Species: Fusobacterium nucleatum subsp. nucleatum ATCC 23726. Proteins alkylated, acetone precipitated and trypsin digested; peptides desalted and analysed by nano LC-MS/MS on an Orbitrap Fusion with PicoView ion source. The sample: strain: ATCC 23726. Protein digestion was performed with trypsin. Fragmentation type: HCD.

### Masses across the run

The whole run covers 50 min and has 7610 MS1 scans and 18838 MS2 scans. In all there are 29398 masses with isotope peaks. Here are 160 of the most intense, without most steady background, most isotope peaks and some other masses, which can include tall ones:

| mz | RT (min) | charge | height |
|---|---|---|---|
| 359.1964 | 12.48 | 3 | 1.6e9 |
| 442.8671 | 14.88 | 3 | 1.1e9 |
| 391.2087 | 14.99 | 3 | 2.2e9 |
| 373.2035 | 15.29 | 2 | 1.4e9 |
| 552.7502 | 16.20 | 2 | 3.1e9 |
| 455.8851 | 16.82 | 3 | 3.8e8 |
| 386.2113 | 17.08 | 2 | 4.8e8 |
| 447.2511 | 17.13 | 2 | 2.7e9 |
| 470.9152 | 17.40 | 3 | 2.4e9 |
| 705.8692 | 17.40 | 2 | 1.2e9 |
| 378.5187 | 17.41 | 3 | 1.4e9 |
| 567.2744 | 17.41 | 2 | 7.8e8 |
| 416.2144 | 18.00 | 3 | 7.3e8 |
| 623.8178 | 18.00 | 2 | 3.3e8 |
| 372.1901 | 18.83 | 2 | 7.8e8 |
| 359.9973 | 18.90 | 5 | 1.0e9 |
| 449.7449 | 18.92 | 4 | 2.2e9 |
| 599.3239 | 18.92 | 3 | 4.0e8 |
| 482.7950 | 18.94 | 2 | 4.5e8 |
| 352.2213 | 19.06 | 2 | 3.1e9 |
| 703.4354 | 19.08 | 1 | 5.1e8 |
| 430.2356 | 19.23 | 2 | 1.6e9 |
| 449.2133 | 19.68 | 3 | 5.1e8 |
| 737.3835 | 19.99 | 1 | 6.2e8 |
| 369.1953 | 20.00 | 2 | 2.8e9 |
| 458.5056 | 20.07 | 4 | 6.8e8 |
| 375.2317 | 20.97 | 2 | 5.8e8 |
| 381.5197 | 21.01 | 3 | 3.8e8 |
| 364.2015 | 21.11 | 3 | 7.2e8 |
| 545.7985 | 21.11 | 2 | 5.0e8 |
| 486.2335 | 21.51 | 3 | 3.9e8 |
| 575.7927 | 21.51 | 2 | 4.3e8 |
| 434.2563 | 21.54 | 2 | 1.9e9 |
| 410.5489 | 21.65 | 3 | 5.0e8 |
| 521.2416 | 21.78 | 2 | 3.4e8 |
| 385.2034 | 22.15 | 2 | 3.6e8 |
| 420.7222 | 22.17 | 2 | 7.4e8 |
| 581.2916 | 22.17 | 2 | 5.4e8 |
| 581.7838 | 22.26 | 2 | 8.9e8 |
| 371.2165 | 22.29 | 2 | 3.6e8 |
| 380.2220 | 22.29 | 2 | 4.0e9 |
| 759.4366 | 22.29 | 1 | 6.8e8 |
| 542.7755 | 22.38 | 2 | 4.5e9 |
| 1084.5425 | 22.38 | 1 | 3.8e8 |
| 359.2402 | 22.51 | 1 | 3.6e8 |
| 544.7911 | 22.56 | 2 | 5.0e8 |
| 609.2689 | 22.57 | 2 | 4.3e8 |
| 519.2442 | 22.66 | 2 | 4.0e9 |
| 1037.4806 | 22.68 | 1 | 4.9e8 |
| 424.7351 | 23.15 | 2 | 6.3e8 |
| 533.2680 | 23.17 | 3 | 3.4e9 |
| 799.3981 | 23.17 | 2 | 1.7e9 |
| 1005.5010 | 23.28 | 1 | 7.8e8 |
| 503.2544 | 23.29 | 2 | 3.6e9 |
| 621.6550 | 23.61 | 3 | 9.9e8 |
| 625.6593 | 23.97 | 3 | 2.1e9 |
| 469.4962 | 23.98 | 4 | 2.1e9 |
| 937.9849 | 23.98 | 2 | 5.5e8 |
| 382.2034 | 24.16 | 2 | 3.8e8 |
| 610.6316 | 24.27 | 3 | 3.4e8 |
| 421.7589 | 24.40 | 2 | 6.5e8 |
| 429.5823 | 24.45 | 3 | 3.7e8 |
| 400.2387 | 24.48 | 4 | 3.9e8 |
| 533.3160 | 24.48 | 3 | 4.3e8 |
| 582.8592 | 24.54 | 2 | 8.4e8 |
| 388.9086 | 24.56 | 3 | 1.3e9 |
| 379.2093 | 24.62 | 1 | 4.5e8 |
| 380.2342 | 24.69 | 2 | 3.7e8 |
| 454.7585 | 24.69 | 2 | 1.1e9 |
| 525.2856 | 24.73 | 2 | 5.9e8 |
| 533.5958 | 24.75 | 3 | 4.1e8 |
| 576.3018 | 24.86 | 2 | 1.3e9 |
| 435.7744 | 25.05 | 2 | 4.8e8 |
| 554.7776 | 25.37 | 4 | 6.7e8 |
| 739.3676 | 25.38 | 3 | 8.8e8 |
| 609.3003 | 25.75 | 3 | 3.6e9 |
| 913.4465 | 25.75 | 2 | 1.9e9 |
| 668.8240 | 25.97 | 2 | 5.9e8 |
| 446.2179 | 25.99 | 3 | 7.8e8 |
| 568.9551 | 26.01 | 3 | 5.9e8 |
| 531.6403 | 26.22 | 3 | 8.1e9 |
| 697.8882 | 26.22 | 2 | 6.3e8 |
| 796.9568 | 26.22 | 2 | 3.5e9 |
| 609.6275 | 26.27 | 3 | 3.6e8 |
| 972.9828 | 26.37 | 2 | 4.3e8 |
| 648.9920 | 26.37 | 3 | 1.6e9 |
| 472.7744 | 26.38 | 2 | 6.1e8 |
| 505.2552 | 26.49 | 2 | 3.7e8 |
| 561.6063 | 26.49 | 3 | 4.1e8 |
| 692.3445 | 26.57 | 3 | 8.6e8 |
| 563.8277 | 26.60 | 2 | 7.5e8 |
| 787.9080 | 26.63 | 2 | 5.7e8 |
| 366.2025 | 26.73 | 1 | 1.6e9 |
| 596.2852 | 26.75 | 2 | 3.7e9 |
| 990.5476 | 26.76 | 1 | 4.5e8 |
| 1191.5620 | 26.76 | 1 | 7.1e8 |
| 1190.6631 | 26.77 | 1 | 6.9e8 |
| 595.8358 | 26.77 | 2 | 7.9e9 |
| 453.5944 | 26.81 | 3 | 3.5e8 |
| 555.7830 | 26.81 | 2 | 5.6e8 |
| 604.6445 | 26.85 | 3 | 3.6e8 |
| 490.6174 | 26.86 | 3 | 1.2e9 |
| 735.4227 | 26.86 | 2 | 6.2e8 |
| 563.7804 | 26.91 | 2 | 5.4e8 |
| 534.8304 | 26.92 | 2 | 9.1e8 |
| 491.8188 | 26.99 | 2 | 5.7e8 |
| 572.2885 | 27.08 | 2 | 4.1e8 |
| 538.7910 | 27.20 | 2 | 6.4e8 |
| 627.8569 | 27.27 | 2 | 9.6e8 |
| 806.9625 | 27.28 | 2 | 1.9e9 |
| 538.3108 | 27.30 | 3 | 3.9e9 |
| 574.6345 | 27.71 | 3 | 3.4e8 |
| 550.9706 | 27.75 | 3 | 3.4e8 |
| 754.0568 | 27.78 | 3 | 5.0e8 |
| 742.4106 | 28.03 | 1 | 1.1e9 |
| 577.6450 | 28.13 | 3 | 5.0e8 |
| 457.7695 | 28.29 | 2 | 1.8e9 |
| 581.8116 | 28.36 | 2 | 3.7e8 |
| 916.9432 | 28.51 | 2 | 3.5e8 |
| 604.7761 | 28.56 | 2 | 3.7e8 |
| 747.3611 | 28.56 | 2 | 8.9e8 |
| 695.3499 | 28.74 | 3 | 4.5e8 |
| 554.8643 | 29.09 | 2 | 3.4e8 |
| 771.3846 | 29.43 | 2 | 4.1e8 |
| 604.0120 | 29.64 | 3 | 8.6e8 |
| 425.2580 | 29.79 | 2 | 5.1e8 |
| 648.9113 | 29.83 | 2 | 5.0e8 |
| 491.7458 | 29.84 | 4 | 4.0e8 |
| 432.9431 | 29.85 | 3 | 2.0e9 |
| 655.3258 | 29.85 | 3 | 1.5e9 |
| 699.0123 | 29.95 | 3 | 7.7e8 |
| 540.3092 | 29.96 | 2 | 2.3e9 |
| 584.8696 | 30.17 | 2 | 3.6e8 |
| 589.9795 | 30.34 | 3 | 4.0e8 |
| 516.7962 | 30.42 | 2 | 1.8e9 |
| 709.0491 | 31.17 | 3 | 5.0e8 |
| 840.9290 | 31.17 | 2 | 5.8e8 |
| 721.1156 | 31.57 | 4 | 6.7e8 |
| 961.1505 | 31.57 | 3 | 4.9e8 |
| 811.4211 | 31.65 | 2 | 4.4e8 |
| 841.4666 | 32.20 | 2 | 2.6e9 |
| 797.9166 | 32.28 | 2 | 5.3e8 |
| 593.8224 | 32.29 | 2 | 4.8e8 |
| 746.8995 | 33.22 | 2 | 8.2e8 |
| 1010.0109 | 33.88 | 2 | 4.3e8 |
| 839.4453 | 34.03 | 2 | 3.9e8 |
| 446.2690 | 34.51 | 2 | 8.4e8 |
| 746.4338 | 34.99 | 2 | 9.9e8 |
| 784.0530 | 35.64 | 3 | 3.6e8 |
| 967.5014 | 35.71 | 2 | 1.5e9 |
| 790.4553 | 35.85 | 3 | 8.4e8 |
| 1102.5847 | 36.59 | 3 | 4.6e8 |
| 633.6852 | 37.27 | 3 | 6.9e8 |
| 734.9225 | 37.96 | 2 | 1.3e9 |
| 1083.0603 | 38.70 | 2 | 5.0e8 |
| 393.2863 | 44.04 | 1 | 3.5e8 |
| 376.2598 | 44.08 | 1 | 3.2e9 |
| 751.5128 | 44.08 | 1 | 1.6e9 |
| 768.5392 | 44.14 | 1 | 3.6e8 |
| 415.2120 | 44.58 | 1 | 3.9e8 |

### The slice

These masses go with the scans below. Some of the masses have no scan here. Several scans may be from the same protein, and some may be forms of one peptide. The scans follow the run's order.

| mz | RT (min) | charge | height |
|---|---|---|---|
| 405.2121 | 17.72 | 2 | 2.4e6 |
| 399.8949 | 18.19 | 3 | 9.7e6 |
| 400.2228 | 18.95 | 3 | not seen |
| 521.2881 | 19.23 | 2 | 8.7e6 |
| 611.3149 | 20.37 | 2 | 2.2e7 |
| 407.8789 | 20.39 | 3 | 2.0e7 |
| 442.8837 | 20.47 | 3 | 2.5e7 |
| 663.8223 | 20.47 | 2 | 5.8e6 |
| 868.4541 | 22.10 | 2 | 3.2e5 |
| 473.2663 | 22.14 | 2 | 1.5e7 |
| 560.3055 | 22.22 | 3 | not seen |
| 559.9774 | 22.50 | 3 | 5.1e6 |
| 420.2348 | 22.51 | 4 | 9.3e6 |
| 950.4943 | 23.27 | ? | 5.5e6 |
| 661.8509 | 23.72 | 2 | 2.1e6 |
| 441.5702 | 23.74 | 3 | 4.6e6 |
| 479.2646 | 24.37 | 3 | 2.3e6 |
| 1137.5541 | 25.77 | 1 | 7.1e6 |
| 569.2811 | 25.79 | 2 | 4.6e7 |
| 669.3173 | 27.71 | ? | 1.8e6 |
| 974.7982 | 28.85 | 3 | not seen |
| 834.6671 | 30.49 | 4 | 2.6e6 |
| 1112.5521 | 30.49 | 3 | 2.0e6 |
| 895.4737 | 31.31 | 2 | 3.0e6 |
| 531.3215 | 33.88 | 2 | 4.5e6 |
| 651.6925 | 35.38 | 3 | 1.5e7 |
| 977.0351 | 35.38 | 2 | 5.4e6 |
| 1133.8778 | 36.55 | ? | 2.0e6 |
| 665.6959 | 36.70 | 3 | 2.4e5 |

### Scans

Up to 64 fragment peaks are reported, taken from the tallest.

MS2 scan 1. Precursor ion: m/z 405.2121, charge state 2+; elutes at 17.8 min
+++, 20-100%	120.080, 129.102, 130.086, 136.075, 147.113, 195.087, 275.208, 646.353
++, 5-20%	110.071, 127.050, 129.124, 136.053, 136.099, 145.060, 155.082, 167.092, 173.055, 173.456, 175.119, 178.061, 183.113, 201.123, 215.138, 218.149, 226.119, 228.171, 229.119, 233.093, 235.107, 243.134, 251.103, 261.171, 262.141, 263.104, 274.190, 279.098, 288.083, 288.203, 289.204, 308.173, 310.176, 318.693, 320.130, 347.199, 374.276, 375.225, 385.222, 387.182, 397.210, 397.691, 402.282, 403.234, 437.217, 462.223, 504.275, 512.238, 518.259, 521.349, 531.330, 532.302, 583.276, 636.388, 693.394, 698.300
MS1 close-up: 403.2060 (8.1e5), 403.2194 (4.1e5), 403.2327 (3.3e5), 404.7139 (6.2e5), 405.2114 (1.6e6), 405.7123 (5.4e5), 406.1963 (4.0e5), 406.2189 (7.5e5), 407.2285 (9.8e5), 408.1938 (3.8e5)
Best hit: unidentified

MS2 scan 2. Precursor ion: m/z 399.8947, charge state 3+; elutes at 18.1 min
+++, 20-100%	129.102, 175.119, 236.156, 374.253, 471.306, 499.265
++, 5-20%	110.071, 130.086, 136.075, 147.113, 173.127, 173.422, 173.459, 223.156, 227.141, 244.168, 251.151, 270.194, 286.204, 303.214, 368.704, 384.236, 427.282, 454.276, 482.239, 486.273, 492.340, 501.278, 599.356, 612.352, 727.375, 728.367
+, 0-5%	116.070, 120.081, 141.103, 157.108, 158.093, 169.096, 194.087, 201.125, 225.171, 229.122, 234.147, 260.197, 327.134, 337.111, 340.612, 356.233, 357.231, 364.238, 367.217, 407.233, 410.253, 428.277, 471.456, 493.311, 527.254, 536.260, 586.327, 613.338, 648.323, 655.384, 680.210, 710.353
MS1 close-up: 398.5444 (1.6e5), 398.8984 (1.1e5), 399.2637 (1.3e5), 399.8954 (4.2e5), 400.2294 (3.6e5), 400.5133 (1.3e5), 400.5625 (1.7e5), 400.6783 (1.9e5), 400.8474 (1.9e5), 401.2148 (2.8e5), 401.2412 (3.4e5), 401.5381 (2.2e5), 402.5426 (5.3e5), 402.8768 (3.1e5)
Best hit: RINDLDPAKR, confident
From: Fe(3+) ions import ATP-binding protein FbpC (fbpC, Q8RGC8)
Interpreted peaks:
141.103,int PA-CO
157.108,y1-H2O
158.093,y1-NH3
169.096,int PA
175.119,y1
236.156,y4++
270.194,b2
303.214,y2
357.231,y3-NH3
374.253,y3
384.236,b3
454.276,y4-NH3
471.306,y4
482.239,b4-NH3
499.265,b4
586.327,y5
612.352,b5
710.353,b6-NH3
727.375,b6

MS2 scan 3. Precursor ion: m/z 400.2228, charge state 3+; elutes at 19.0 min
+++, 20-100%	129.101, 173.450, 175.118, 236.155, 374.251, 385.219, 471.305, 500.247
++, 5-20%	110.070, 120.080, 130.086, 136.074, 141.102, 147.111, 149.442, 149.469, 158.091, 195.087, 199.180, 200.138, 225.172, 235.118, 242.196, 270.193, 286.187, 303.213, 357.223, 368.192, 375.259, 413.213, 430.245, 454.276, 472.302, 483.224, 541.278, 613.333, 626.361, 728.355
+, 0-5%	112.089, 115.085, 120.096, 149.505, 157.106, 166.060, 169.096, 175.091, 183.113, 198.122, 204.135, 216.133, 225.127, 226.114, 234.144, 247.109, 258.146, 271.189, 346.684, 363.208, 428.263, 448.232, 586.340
Relative to scan 2, the neutral mass is about 0.98 Da heavier. Recurring here: that scan's b2, y1, y2, y3, y4, y4++ and y5. Shifted by that mass: scan 2's b3 to 385.219, b4 to 500.247, b5 to 613.333, b6 to 728.355.
Best hit: RIN[+0.9840]DLDPAKR, confident
From: Fe(3+) ions import ATP-binding protein FbpC (fbpC, Q8RGC8)
Interpreted peaks:
141.102,int PA-CO
158.091,y1-NH3
169.096,int PA
175.118,y1
200.138,int AK
236.155,y4++
242.196,a2
270.193,b2
286.187,y2-NH3
303.213,y2
357.223,a3
368.192,b3-NH3
374.251,y3
385.219,b3
413.213,b7++
454.276,y4-NH3
471.305,y4
483.224,b4-NH3
500.247,b4
586.340,y5
613.333,b5
728.355,b6

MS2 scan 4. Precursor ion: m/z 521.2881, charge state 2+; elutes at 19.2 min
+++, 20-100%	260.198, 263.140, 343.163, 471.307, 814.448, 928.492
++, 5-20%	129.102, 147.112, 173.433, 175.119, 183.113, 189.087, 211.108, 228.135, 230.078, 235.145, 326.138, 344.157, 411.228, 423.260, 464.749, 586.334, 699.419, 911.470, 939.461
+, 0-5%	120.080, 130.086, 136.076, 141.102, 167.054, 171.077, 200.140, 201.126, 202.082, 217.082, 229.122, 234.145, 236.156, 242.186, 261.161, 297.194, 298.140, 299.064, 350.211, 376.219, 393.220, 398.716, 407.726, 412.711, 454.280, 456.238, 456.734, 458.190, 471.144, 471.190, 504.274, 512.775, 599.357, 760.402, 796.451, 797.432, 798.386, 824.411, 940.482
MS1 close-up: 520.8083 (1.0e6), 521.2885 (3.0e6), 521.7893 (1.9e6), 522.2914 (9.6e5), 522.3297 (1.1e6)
Against scan 2, this peptide measures about 156.10 Da lighter. Recurring here: that scan's y1, y4, y4++ and y5. Shifted by that mass: that scan's b3 to 228.135 (b2 here), b4 to 343.163 (b3 here).
Best hit: INDLDPAKR, confident
From: Fe(3+) ions import ATP-binding protein FbpC (fbpC, Q8RGC8)
Interpreted peaks:
175.119,y1
200.140,a2
202.082,int ND-CO
211.108,b2-NH3
228.135,b2
230.078,int ND
236.156,y4++
297.194,int PAK
326.138,b3-NH3
343.163,b3
350.211,y6++
398.716,y7-H2O++
407.726,y7++
454.280,y4-NH3
456.238,y8-NH3++
458.190,int NDLD
464.749,y8++
471.307,y4
512.775,precursor-NH3++
586.334,y5
699.419,y6
797.432,y7-NH3
814.448,y7
911.470,y8-NH3
928.492,y8

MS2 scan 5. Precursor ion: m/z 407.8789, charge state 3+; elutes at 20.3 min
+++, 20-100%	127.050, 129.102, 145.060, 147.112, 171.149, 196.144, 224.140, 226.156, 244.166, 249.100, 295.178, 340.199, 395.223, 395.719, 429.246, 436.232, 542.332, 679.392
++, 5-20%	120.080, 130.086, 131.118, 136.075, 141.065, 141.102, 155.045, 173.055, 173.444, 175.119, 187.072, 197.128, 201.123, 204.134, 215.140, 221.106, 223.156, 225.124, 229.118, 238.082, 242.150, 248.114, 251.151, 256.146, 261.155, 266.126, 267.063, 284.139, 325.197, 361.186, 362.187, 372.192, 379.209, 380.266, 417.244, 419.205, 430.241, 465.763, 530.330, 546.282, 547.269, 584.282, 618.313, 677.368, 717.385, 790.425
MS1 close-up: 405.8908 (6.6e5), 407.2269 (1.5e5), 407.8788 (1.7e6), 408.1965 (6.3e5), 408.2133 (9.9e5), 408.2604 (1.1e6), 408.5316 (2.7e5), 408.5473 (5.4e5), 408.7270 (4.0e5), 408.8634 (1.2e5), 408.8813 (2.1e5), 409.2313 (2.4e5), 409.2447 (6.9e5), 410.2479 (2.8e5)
Best hit: DGEIQHLGQPK, confident
From: Fe(3+) ions import ATP-binding protein FbpC (fbpC, Q8RGC8)
Interpreted peaks:
129.102,y1-H2O
130.086,y1-NH3
145.060,a2
147.112,y1
155.045,b2-H2O
173.055,b2
226.156,y2-H2O
244.166,y2
340.199,y6++
379.209,int IQH
395.719,y7-NH3++
429.246,y4
436.232,int QHLG
542.332,y5
679.392,y6
790.425,y7-NH3

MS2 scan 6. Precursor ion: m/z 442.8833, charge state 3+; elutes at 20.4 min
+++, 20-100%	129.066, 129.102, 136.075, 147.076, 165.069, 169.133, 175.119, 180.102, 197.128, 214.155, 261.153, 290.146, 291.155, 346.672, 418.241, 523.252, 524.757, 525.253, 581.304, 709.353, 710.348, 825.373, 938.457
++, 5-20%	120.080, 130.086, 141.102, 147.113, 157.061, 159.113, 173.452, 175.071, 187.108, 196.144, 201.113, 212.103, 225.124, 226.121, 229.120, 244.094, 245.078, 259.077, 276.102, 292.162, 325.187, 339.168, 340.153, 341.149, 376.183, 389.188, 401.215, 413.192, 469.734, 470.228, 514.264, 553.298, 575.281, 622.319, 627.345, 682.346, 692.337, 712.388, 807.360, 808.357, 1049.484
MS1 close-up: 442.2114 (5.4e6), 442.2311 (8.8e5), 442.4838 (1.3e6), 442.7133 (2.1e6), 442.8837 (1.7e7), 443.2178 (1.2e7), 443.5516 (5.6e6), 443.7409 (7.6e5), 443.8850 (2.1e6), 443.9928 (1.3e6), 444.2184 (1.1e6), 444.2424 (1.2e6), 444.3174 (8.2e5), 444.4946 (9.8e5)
Best hit: LM[+15.9949]QIDEYKDR, confident
From: Fe(3+) ions import ATP-binding protein FbpC (fbpC, Q8RGC8)
Interpreted peaks:
136.075,Imm-Y
175.119,y1
197.128,b2-CH4SO
201.113,y3-NH3++
229.120,int ID
245.078,int DE
276.102,int M[+15.9949]Q
290.146,y2
291.155,y4++
325.187,b3-CH4SO
346.672,y5-H2O++
389.188,b3
401.215,y3-NH3
413.192,y6++
418.241,y3
469.734,y7++
524.757,y8-H2O++
525.253,y8-NH3++
553.298,b5-CH4SO
581.304,y4
682.346,b6-CH4SO
692.337,y5-H2O
710.348,y5
807.360,y6-H2O
808.357,y6-NH3
825.373,y6
938.457,y7
1049.484,y8-NH3

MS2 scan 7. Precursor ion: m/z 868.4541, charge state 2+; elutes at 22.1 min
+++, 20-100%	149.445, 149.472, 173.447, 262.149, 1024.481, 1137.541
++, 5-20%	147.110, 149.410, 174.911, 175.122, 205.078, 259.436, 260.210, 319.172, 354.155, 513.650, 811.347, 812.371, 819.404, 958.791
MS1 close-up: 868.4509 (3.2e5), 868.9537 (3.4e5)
Best hit: VKQDKINVFTEDGSR, probable
From: Fe(3+) ions import ATP-binding protein FbpC (fbpC, Q8RGC8)
Interpreted peaks:
175.122,y1
262.149,y2
319.172,y3
811.347,y7
1024.481,y9
1137.541,y10

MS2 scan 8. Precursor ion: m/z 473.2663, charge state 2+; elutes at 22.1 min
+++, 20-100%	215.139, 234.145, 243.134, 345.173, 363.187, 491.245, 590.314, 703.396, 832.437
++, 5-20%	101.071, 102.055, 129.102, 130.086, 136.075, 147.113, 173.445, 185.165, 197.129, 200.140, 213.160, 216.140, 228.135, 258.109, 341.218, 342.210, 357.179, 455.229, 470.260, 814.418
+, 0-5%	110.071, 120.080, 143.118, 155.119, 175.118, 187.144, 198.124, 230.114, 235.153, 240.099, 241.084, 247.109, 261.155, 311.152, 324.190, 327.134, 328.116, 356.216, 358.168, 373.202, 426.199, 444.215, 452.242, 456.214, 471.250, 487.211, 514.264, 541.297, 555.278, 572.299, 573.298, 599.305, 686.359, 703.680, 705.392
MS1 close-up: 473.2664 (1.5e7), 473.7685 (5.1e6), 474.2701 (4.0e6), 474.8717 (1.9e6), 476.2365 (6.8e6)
Best hit: IEIVQESK, confident
From: Fe(3+) ions import ATP-binding protein FbpC (fbpC, Q8RGC8)
Interpreted peaks:
101.071,Imm-Q
102.055,Imm-E
129.102,y1-H2O
130.086,y1-NH3
147.113,y1
185.165,int IV-CO
200.140,int VQ-CO
213.160,int IV
215.139,a2
228.135,int VQ
230.114,int QE-CO
234.145,y2
240.099,int QE-H2O
243.134,b2
258.109,int QE
341.218,int IVQ
345.173,y3-H2O
356.216,b3
357.179,int VQE
363.187,y3
470.260,int EIVQ
491.245,y4
572.299,y5-H2O
590.314,y5
703.396,y6
832.437,y7

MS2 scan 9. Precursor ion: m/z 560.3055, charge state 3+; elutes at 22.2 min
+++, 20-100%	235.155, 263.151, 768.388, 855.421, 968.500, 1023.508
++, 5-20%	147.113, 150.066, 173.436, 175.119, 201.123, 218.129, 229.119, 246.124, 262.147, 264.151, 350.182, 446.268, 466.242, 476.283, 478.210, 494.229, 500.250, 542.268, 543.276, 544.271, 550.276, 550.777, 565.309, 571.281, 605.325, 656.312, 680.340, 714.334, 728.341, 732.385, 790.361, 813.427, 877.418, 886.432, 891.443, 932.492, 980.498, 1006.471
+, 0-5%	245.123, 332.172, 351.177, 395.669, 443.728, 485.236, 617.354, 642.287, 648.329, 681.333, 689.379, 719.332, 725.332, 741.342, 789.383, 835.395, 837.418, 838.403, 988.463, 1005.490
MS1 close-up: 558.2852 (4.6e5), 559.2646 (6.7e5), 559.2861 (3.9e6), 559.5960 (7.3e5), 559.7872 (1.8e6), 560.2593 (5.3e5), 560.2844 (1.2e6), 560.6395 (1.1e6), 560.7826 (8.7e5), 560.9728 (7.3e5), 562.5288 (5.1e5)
Best hit: VAGKYEVSLN[+0.9840]NIKDK, possible
From: Fe(3+) ions import ATP-binding protein FbpC (fbpC, Q8RGC8), if the peptide is right
Interpreted peaks:
147.113,y1
617.354,y5
648.329,b6
732.385,y6
932.492,y8

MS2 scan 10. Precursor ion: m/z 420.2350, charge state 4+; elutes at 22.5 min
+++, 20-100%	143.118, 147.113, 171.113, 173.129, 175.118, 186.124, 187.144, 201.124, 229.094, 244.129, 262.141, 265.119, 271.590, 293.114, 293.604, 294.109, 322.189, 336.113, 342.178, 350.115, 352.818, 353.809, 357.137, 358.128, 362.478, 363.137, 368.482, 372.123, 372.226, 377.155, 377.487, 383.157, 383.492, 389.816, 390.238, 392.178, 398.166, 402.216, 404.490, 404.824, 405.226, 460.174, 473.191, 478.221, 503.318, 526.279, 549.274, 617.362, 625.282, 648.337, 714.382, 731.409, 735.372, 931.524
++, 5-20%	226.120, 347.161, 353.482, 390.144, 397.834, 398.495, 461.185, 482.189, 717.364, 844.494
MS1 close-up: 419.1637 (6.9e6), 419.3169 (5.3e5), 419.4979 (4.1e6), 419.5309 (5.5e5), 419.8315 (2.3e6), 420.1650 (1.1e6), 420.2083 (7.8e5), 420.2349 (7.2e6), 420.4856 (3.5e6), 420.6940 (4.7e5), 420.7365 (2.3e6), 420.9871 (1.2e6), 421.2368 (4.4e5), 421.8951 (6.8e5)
Best hit: VAGKYEVSLNNIKDK, confident
From: Fe(3+) ions import ATP-binding protein FbpC (fbpC, Q8RGC8)
Interpreted peaks:
143.118,a2
147.113,y1
171.113,b2
244.129,y2-H2O
262.141,y2
342.178,int LNN
372.226,y3-H2O
390.238,y3
503.318,y4
617.362,y5
648.337,b6
714.382,y6-NH3
731.409,y6
844.494,y7
931.524,y8

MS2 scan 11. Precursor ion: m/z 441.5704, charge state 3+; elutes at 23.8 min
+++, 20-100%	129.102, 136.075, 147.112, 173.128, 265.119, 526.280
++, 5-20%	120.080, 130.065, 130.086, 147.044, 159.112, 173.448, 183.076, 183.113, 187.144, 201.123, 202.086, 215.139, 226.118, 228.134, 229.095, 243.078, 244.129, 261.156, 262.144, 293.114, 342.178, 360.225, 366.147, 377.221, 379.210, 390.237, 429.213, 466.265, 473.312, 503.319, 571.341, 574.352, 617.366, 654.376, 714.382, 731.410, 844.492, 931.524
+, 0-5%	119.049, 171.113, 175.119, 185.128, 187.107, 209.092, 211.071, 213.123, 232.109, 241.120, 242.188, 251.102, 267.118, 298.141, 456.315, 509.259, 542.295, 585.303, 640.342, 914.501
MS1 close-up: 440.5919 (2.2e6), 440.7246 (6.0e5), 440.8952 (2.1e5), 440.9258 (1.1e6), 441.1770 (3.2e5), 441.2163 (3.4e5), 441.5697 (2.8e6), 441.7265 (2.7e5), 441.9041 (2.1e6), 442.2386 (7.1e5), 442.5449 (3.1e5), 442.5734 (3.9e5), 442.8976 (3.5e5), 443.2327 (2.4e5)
Compared with scan 10, the neutral mass is about 355.22 Da lighter. Shared peaks include scan 10's y1, y2, y3, y4, y5, y6, y7 and y8. Moved by the same mass: scan 10's b6 to 293.114 (b2 here).
Best hit: YEVSLNNIKDK, confident
From: Fe(3+) ions import ATP-binding protein FbpC (fbpC, Q8RGC8)
Interpreted peaks:
129.102,y1-H2O
130.086,y1-NH3
136.075,Imm-Y
147.112,y1
173.128,int SL-CO
183.113,int SL-H2O
187.107,y3-NH3++
201.123,int SL
228.134,int LN
229.095,int NN
242.188,int IK
244.129,y2-H2O
262.144,y2
265.119,a2
293.114,b2
342.178,int LNN
390.237,y3
429.213,int SLNN
466.265,y8++
503.319,y4
617.366,y5
714.382,y6-NH3
731.410,y6
844.492,y7
914.501,y8-NH3
931.524,y8

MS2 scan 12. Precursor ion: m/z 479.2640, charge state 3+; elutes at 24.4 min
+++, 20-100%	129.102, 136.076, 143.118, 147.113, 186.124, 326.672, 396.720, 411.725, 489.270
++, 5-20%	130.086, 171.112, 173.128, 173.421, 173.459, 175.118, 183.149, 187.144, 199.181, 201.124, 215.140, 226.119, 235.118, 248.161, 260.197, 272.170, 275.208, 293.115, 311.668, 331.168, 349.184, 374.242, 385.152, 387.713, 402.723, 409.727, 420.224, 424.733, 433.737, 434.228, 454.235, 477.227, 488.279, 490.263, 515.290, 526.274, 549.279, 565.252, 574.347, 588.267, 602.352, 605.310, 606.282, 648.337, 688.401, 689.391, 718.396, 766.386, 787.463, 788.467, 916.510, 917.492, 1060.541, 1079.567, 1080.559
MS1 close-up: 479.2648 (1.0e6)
Against scan 10, the neutral mass is about 242.14 Da lighter. Recurring here: that scan's b2, b6 and y1. Moved by the same mass: scan 10's y6 to 489.270 (y4 here), y7 to 602.352 (y5 here), y8 to 689.391 (y6 here).
Best hit: VAGKYEVSLN[+0.9840]NIK, probable
From: Fe(3+) ions import ATP-binding protein FbpC (fbpC, Q8RGC8)
Interpreted peaks:
129.102,y1-H2O
130.086,y1-NH3
136.076,Imm-Y
143.118,a2
147.113,y1
171.112,b2
260.197,y2
374.242,y3
420.224,int AGKY
489.270,y4
602.352,y5
648.337,b6
689.391,y6
718.396,precursor++
917.492,y8
1080.559,y9

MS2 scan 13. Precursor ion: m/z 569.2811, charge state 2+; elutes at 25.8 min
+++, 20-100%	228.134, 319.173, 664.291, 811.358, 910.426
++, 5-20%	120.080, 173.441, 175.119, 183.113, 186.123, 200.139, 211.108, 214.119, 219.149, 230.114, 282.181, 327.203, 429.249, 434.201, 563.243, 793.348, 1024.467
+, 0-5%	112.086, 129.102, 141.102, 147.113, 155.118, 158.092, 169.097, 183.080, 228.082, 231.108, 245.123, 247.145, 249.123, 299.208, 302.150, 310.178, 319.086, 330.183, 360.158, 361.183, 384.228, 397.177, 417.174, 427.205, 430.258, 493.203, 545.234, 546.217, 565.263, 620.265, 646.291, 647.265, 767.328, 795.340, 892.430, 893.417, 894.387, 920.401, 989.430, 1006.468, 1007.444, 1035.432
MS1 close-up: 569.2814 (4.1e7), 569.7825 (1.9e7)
Compared with scan 7, this peptide measures about 598.35 Da lighter. Recurring here: scan 7's y1, y3, y7 and y9.
Best hit: INVFTEDGSR, confident
From: Fe(3+) ions import ATP-binding protein FbpC (fbpC, Q8RGC8)
Interpreted peaks:
112.086,Imm-R-NH3
120.080,Imm-F
158.092,y1-NH3
175.119,y1
186.123,int NV-CO
200.139,a2
211.108,b2-NH3
214.119,int NV
219.149,int VF-CO
228.134,b2
245.123,y2-NH3
247.145,int VF
249.123,int FT
299.208,a3
302.150,y3-NH3
310.178,b3-NH3
319.173,y3
327.203,b3
397.177,y7-H2O++
417.174,y4-NH3
434.201,y4
545.234,y5-H2O
546.217,y5-NH3
563.243,y5
647.265,y6-NH3
664.291,y6
793.348,y7-H2O
811.358,y7
910.426,y8
1006.468,y9-H2O
1007.444,y9-NH3
1024.467,y9

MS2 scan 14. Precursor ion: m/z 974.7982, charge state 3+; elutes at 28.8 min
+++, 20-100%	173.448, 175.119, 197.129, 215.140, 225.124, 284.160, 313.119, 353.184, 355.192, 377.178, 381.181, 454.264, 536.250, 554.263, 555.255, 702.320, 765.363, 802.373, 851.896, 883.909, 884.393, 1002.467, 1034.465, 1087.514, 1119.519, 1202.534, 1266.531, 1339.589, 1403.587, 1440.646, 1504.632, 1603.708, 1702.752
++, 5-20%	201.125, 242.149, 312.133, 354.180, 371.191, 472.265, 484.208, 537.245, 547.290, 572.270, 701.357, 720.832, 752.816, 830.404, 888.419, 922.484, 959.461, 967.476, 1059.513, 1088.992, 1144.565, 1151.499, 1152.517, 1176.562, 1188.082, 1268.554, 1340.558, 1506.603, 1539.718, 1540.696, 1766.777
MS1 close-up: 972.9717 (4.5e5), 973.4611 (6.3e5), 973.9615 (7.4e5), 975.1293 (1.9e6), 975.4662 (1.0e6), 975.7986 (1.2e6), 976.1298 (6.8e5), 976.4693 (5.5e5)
Best hit: EIQNSIGITTVYVTHDQEEAM[+15.9949]AVSDR, confident
From: Fe(3+) ions import ATP-binding protein FbpC (fbpC, Q8RGC8)
Interpreted peaks:
175.119,y1
215.140,a2
225.124,b2-H2O
353.184,b3-H2O
371.191,b3
377.178,y3
547.290,y5
554.263,b5-H2O
572.270,b5
701.357,y7-CH4SO
752.816,y13++
765.363,y7
830.404,y8-CH4SO
1002.467,y18-CH4SO++
1034.465,y18++
1087.514,y20-CH4SO++
1119.519,y20++
1151.499,y10
1202.534,y11-CH4SO
1266.531,y11
1339.589,y12-CH4SO
1403.587,y12
1504.632,y13
1603.708,y14
1766.777,y15

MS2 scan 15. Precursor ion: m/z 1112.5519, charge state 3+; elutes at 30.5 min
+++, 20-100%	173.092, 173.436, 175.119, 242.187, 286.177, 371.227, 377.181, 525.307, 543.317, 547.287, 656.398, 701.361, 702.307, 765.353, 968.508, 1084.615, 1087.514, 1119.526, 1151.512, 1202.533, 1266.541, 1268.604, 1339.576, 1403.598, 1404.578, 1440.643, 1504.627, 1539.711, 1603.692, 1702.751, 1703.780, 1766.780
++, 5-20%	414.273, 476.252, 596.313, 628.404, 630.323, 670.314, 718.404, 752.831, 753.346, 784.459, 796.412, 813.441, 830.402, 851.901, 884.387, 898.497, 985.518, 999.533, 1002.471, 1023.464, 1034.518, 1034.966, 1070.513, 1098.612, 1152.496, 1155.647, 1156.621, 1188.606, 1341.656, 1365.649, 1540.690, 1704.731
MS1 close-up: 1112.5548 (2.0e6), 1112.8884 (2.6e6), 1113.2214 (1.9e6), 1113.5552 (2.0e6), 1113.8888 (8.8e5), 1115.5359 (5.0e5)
Against scan 14, this peptide measures about 413.26 Da heavier. The peaks in common include scan 14's y10, y11, y12, y13, y13++, y14, y15 and y20++. Shifted by that mass: that scan's b3 to 784.459 (b7 here), b5 to 985.518 (b9 here).
Best hit: TAIKEIQNSIGITTVYVTHDQEEAM[+15.9949]AVSDR, confident
From: Fe(3+) ions import ATP-binding protein FbpC (fbpC, Q8RGC8)
Interpreted peaks:
173.092,b2
175.119,y1
242.187,int IK
286.177,b3
377.181,y3
414.273,b4
476.252,y4
525.307,b5-H2O
543.317,b5
547.287,y5
628.404,a6
630.323,y6-CH4SO
656.398,b6
701.361,y7-CH4SO
702.307,y12++
752.831,y13++
765.353,y7
784.459,b7
830.402,y8-CH4SO
898.497,b8
968.508,b9-NH3
985.518,b9
1023.464,y9
1087.514,y10-CH4SO
1098.612,b10
1119.526,y20++
1151.512,y10
1155.647,b11
1202.533,y11-CH4SO
1266.541,y11
1403.598,y12
1440.643,y13-CH4SO
1504.627,y13
1539.711,y14-CH4SO
1603.692,y14
1766.780,y15

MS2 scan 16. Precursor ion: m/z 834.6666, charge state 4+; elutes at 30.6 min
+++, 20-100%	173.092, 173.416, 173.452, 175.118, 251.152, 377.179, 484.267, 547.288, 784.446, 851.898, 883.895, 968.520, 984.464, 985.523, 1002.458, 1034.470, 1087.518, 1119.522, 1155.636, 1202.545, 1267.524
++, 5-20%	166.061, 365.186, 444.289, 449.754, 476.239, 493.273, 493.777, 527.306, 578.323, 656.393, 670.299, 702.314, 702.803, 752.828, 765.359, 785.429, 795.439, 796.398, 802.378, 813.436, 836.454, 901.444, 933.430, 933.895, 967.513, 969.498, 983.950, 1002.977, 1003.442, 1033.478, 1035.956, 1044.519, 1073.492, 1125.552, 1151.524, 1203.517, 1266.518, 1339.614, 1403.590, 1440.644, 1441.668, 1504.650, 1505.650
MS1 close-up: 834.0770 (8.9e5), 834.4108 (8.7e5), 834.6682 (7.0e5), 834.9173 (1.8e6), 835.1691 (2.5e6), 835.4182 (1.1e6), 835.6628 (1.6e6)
Same neutral mass as scan 15, at another charge and at about the same time. Recurring here: that scan's y3, y5, y7, y11, y12, y13, y13++ and y20++.
Best hit: TAIKEIQNSIGITTVYVTHDQEEAM[+15.9949]AVSDR, confident
From: Fe(3+) ions import ATP-binding protein FbpC (fbpC, Q8RGC8)
Interpreted peaks:
173.092,b2
175.118,y1
377.179,y3
449.754,b8++
476.239,y4
484.267,b9-H2O++
493.273,b9++
493.777,b9++ M+1
547.288,y5
578.323,b11++
656.393,b6
752.828,y13++
765.359,y7
784.446,b7
883.895,y15++
933.430,y16++
967.513,b9-H2O
968.520,b9-NH3
983.950,y17++
985.523,b9
1034.470,y18++
1087.518,y20-CH4SO++
1119.522,y20++
1155.636,b11
1266.518,y11
1267.524,y11 M+1
1403.590,y12
1440.644,y13-CH4SO
1504.650,y13
1505.650,y13 M+1

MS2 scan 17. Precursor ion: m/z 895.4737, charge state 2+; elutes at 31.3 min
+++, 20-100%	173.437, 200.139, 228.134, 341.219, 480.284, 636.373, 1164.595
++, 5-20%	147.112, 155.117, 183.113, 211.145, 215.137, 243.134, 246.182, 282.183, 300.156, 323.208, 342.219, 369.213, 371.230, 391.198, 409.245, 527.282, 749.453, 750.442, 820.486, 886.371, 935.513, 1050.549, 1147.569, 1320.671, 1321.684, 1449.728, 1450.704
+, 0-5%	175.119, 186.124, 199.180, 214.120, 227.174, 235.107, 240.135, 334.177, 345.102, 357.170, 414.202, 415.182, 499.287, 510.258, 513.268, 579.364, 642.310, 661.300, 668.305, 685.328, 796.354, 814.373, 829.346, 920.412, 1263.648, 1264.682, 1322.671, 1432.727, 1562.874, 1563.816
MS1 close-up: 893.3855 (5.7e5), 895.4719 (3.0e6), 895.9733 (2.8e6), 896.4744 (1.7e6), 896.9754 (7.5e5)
Best hit: NILEGVNN[+0.9840]DAIGVAYVK, confident
From: Fe(3+) ions import ATP-binding protein FbpC (fbpC, Q8RGC8)
Interpreted peaks:
147.112,y1
186.124,int VN-CO
199.180,int IL-CO
200.139,a2
214.120,int VN
215.137,int LE-CO
227.174,int IL
228.134,b2
235.107,int AY
243.134,int LE
246.182,y2
300.156,int LEG
323.208,b3-H2O
334.177,int VAY
341.219,b3
345.102,int NN[+0.9840]D
391.198,int GVAY
409.245,y3
415.182,int N[+0.9840]DAI
480.284,y4
499.287,a5
510.258,b5-NH3
527.282,b5
636.373,y6
749.453,y7
820.486,y8
935.513,y9
1050.549,y10
1147.569,y11-NH3
1164.595,y11
1263.648,y12
1320.671,y13
1321.684,y13 M+1
1449.728,y14

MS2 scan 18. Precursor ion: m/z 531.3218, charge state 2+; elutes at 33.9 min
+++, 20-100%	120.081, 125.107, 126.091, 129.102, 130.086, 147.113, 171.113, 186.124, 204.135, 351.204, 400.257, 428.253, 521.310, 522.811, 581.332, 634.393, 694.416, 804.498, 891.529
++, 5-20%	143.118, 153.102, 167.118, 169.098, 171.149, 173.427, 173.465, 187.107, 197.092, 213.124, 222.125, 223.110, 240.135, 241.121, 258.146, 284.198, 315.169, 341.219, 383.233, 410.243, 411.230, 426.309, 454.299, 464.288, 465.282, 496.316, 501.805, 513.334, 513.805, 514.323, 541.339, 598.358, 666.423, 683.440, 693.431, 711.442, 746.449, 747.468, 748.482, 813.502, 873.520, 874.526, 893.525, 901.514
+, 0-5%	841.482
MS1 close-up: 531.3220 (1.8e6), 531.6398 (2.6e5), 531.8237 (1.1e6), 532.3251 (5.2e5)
Best hit: KGEIFGILGK, confident
From: a variant or close relative of Fe(3+) ions import ATP-binding protein FbpC (fbpC, Q8RGC8)
Interpreted peaks:
120.081,Imm-F
129.102,y1-H2O
130.086,y1-NH3
147.113,y1
169.098,b2-NH3
186.124,b2
187.107,y2-NH3
204.135,y2
284.198,int GIL
315.169,b3
341.219,int GILG
400.257,a4
410.243,b4-H2O
428.253,b4
522.811,precursor-NH3++
634.393,y6
841.482,b8-NH3

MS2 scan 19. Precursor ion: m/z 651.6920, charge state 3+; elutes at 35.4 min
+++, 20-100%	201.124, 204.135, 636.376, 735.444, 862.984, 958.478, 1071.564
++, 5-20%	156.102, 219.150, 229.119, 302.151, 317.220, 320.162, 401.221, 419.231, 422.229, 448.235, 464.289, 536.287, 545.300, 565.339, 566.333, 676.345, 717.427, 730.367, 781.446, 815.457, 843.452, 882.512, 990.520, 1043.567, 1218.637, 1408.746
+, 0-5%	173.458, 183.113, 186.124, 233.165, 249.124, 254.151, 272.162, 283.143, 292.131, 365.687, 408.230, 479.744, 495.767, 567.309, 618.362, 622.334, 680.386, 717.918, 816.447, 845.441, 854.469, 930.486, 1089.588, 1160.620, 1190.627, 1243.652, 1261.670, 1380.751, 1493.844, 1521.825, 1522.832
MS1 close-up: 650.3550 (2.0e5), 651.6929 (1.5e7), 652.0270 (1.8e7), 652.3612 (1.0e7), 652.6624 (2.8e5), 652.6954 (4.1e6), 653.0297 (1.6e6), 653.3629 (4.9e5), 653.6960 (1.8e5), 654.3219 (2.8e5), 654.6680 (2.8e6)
Best hit: DIYQRPANLFVATFIGK, confident
From: Fe(3+) ions import ATP-binding protein FbpC (fbpC, Q8RGC8)
Interpreted peaks:
186.124,y2-H2O
201.124,a2
204.135,y2
229.119,b2
249.124,int TF
254.151,int VAT-H2O
272.162,int VAT
283.143,int PAN
292.131,int YQ
302.151,int ATF-H2O
317.220,y3
320.162,int ATF
419.231,int FVAT
448.235,int YQR
464.289,y4
479.744,b8++
536.287,b9++
565.339,y5
618.362,y6-H2O
636.376,y6
676.345,b5
717.427,y13++
735.444,y7
781.446,y14++
854.469,y15-NH3++
862.984,y15++
882.512,y8
930.486,a8
958.478,b8
1043.567,a9
1071.564,b9
1218.637,b10

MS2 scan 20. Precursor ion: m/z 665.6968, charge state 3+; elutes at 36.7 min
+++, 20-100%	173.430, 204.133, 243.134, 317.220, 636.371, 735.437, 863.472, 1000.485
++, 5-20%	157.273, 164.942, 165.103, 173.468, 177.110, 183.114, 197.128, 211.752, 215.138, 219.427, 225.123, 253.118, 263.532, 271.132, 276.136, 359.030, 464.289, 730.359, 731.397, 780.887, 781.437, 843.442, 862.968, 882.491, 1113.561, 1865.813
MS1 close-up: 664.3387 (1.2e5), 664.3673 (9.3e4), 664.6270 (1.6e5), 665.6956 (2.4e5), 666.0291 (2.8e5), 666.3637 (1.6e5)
Relative to scan 19, this peptide measures about 42.01 Da heavier. Shared peaks include that scan's y2, y3, y4, y6, y7, y14++ and y15++. Shifted by that mass: that scan's b2 to 271.132, b8 to 1000.485, b9 to 1113.561.
Best hit: [+42.0106]-DIYQRPANLFVATFIGK, likely
From: Fe(3+) ions import ATP-binding protein FbpC (fbpC, Q8RGC8), if the peptide is right
Interpreted peaks:
204.133,y2
243.134,a2
253.118,b2-H2O
271.132,b2
317.220,y3
464.289,y4
636.371,y6
735.437,y7
781.437,y14++
862.968,y15++
863.472,y15++ M+1
1000.485,b8
1113.561,b9

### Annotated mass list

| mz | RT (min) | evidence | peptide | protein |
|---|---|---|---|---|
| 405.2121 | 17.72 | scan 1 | not assigned | - |
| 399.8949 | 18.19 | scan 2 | RINDLDPAKR | fbpC |
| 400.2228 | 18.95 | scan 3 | RIN[+0.9840]DLDPAKR | fbpC |
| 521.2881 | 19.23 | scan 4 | INDLDPAKR | fbpC |
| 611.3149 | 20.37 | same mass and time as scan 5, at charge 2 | DGEIQHLGQPK | fbpC |
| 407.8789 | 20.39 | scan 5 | DGEIQHLGQPK | fbpC |
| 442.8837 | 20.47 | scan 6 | LM[+15.9949]QIDEYKDR | fbpC |
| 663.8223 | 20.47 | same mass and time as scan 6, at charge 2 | LM[+15.9949]QIDEYKDR | fbpC |
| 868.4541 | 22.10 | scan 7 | VKQDKINVFTEDGSR | fbpC |
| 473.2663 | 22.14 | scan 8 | IEIVQESK | fbpC |
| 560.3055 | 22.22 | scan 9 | VAGKYEVSLN[+0.9840]NIKDK (only a guess) | fbpC, if the peptide is right |
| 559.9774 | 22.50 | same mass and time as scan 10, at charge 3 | VAGKYEVSLNNIKDK | fbpC |
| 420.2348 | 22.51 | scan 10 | VAGKYEVSLNNIKDK | fbpC |
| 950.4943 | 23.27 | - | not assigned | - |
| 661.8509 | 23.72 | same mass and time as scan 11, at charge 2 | YEVSLNNIKDK | fbpC |
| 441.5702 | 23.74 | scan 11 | YEVSLNNIKDK | fbpC |
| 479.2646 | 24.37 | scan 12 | VAGKYEVSLN[+0.9840]NIK | fbpC |
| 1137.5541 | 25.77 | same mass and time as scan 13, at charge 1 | INVFTEDGSR | fbpC |
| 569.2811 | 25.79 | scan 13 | INVFTEDGSR | fbpC |
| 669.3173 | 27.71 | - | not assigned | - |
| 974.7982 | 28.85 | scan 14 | EIQNSIGITTVYVTHDQEEAM[+15.9949]AVSDR | fbpC |
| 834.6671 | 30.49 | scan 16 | TAIKEIQNSIGITTVYVTHDQEEAM[+15.9949]AVSDR | fbpC |
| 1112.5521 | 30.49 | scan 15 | TAIKEIQNSIGITTVYVTHDQEEAM[+15.9949]AVSDR | fbpC |
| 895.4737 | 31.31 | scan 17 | NILEGVNN[+0.9840]DAIGVAYVK | fbpC |
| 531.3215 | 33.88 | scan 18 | KGEIFGILGK | a variant or close relative of fbpC |
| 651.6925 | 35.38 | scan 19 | DIYQRPANLFVATFIGK | fbpC |
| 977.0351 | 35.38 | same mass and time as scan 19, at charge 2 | DIYQRPANLFVATFIGK | fbpC |
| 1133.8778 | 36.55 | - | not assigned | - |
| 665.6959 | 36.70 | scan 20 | [+42.0106]-DIYQRPANLFVATFIGK (uncertain) | fbpC, if the peptide is right |

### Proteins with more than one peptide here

- Scans 2, 3, 4, 5, 6, 7, 8, 10, 11, 12, 13, 14, 15, 16, 17, 18 and 19: 15 peptides of Fe(3+) ions import ATP-binding protein FbpC (fbpC, Q8RGC8) or of its close relatives. Scans 9 and 20 may belong here too.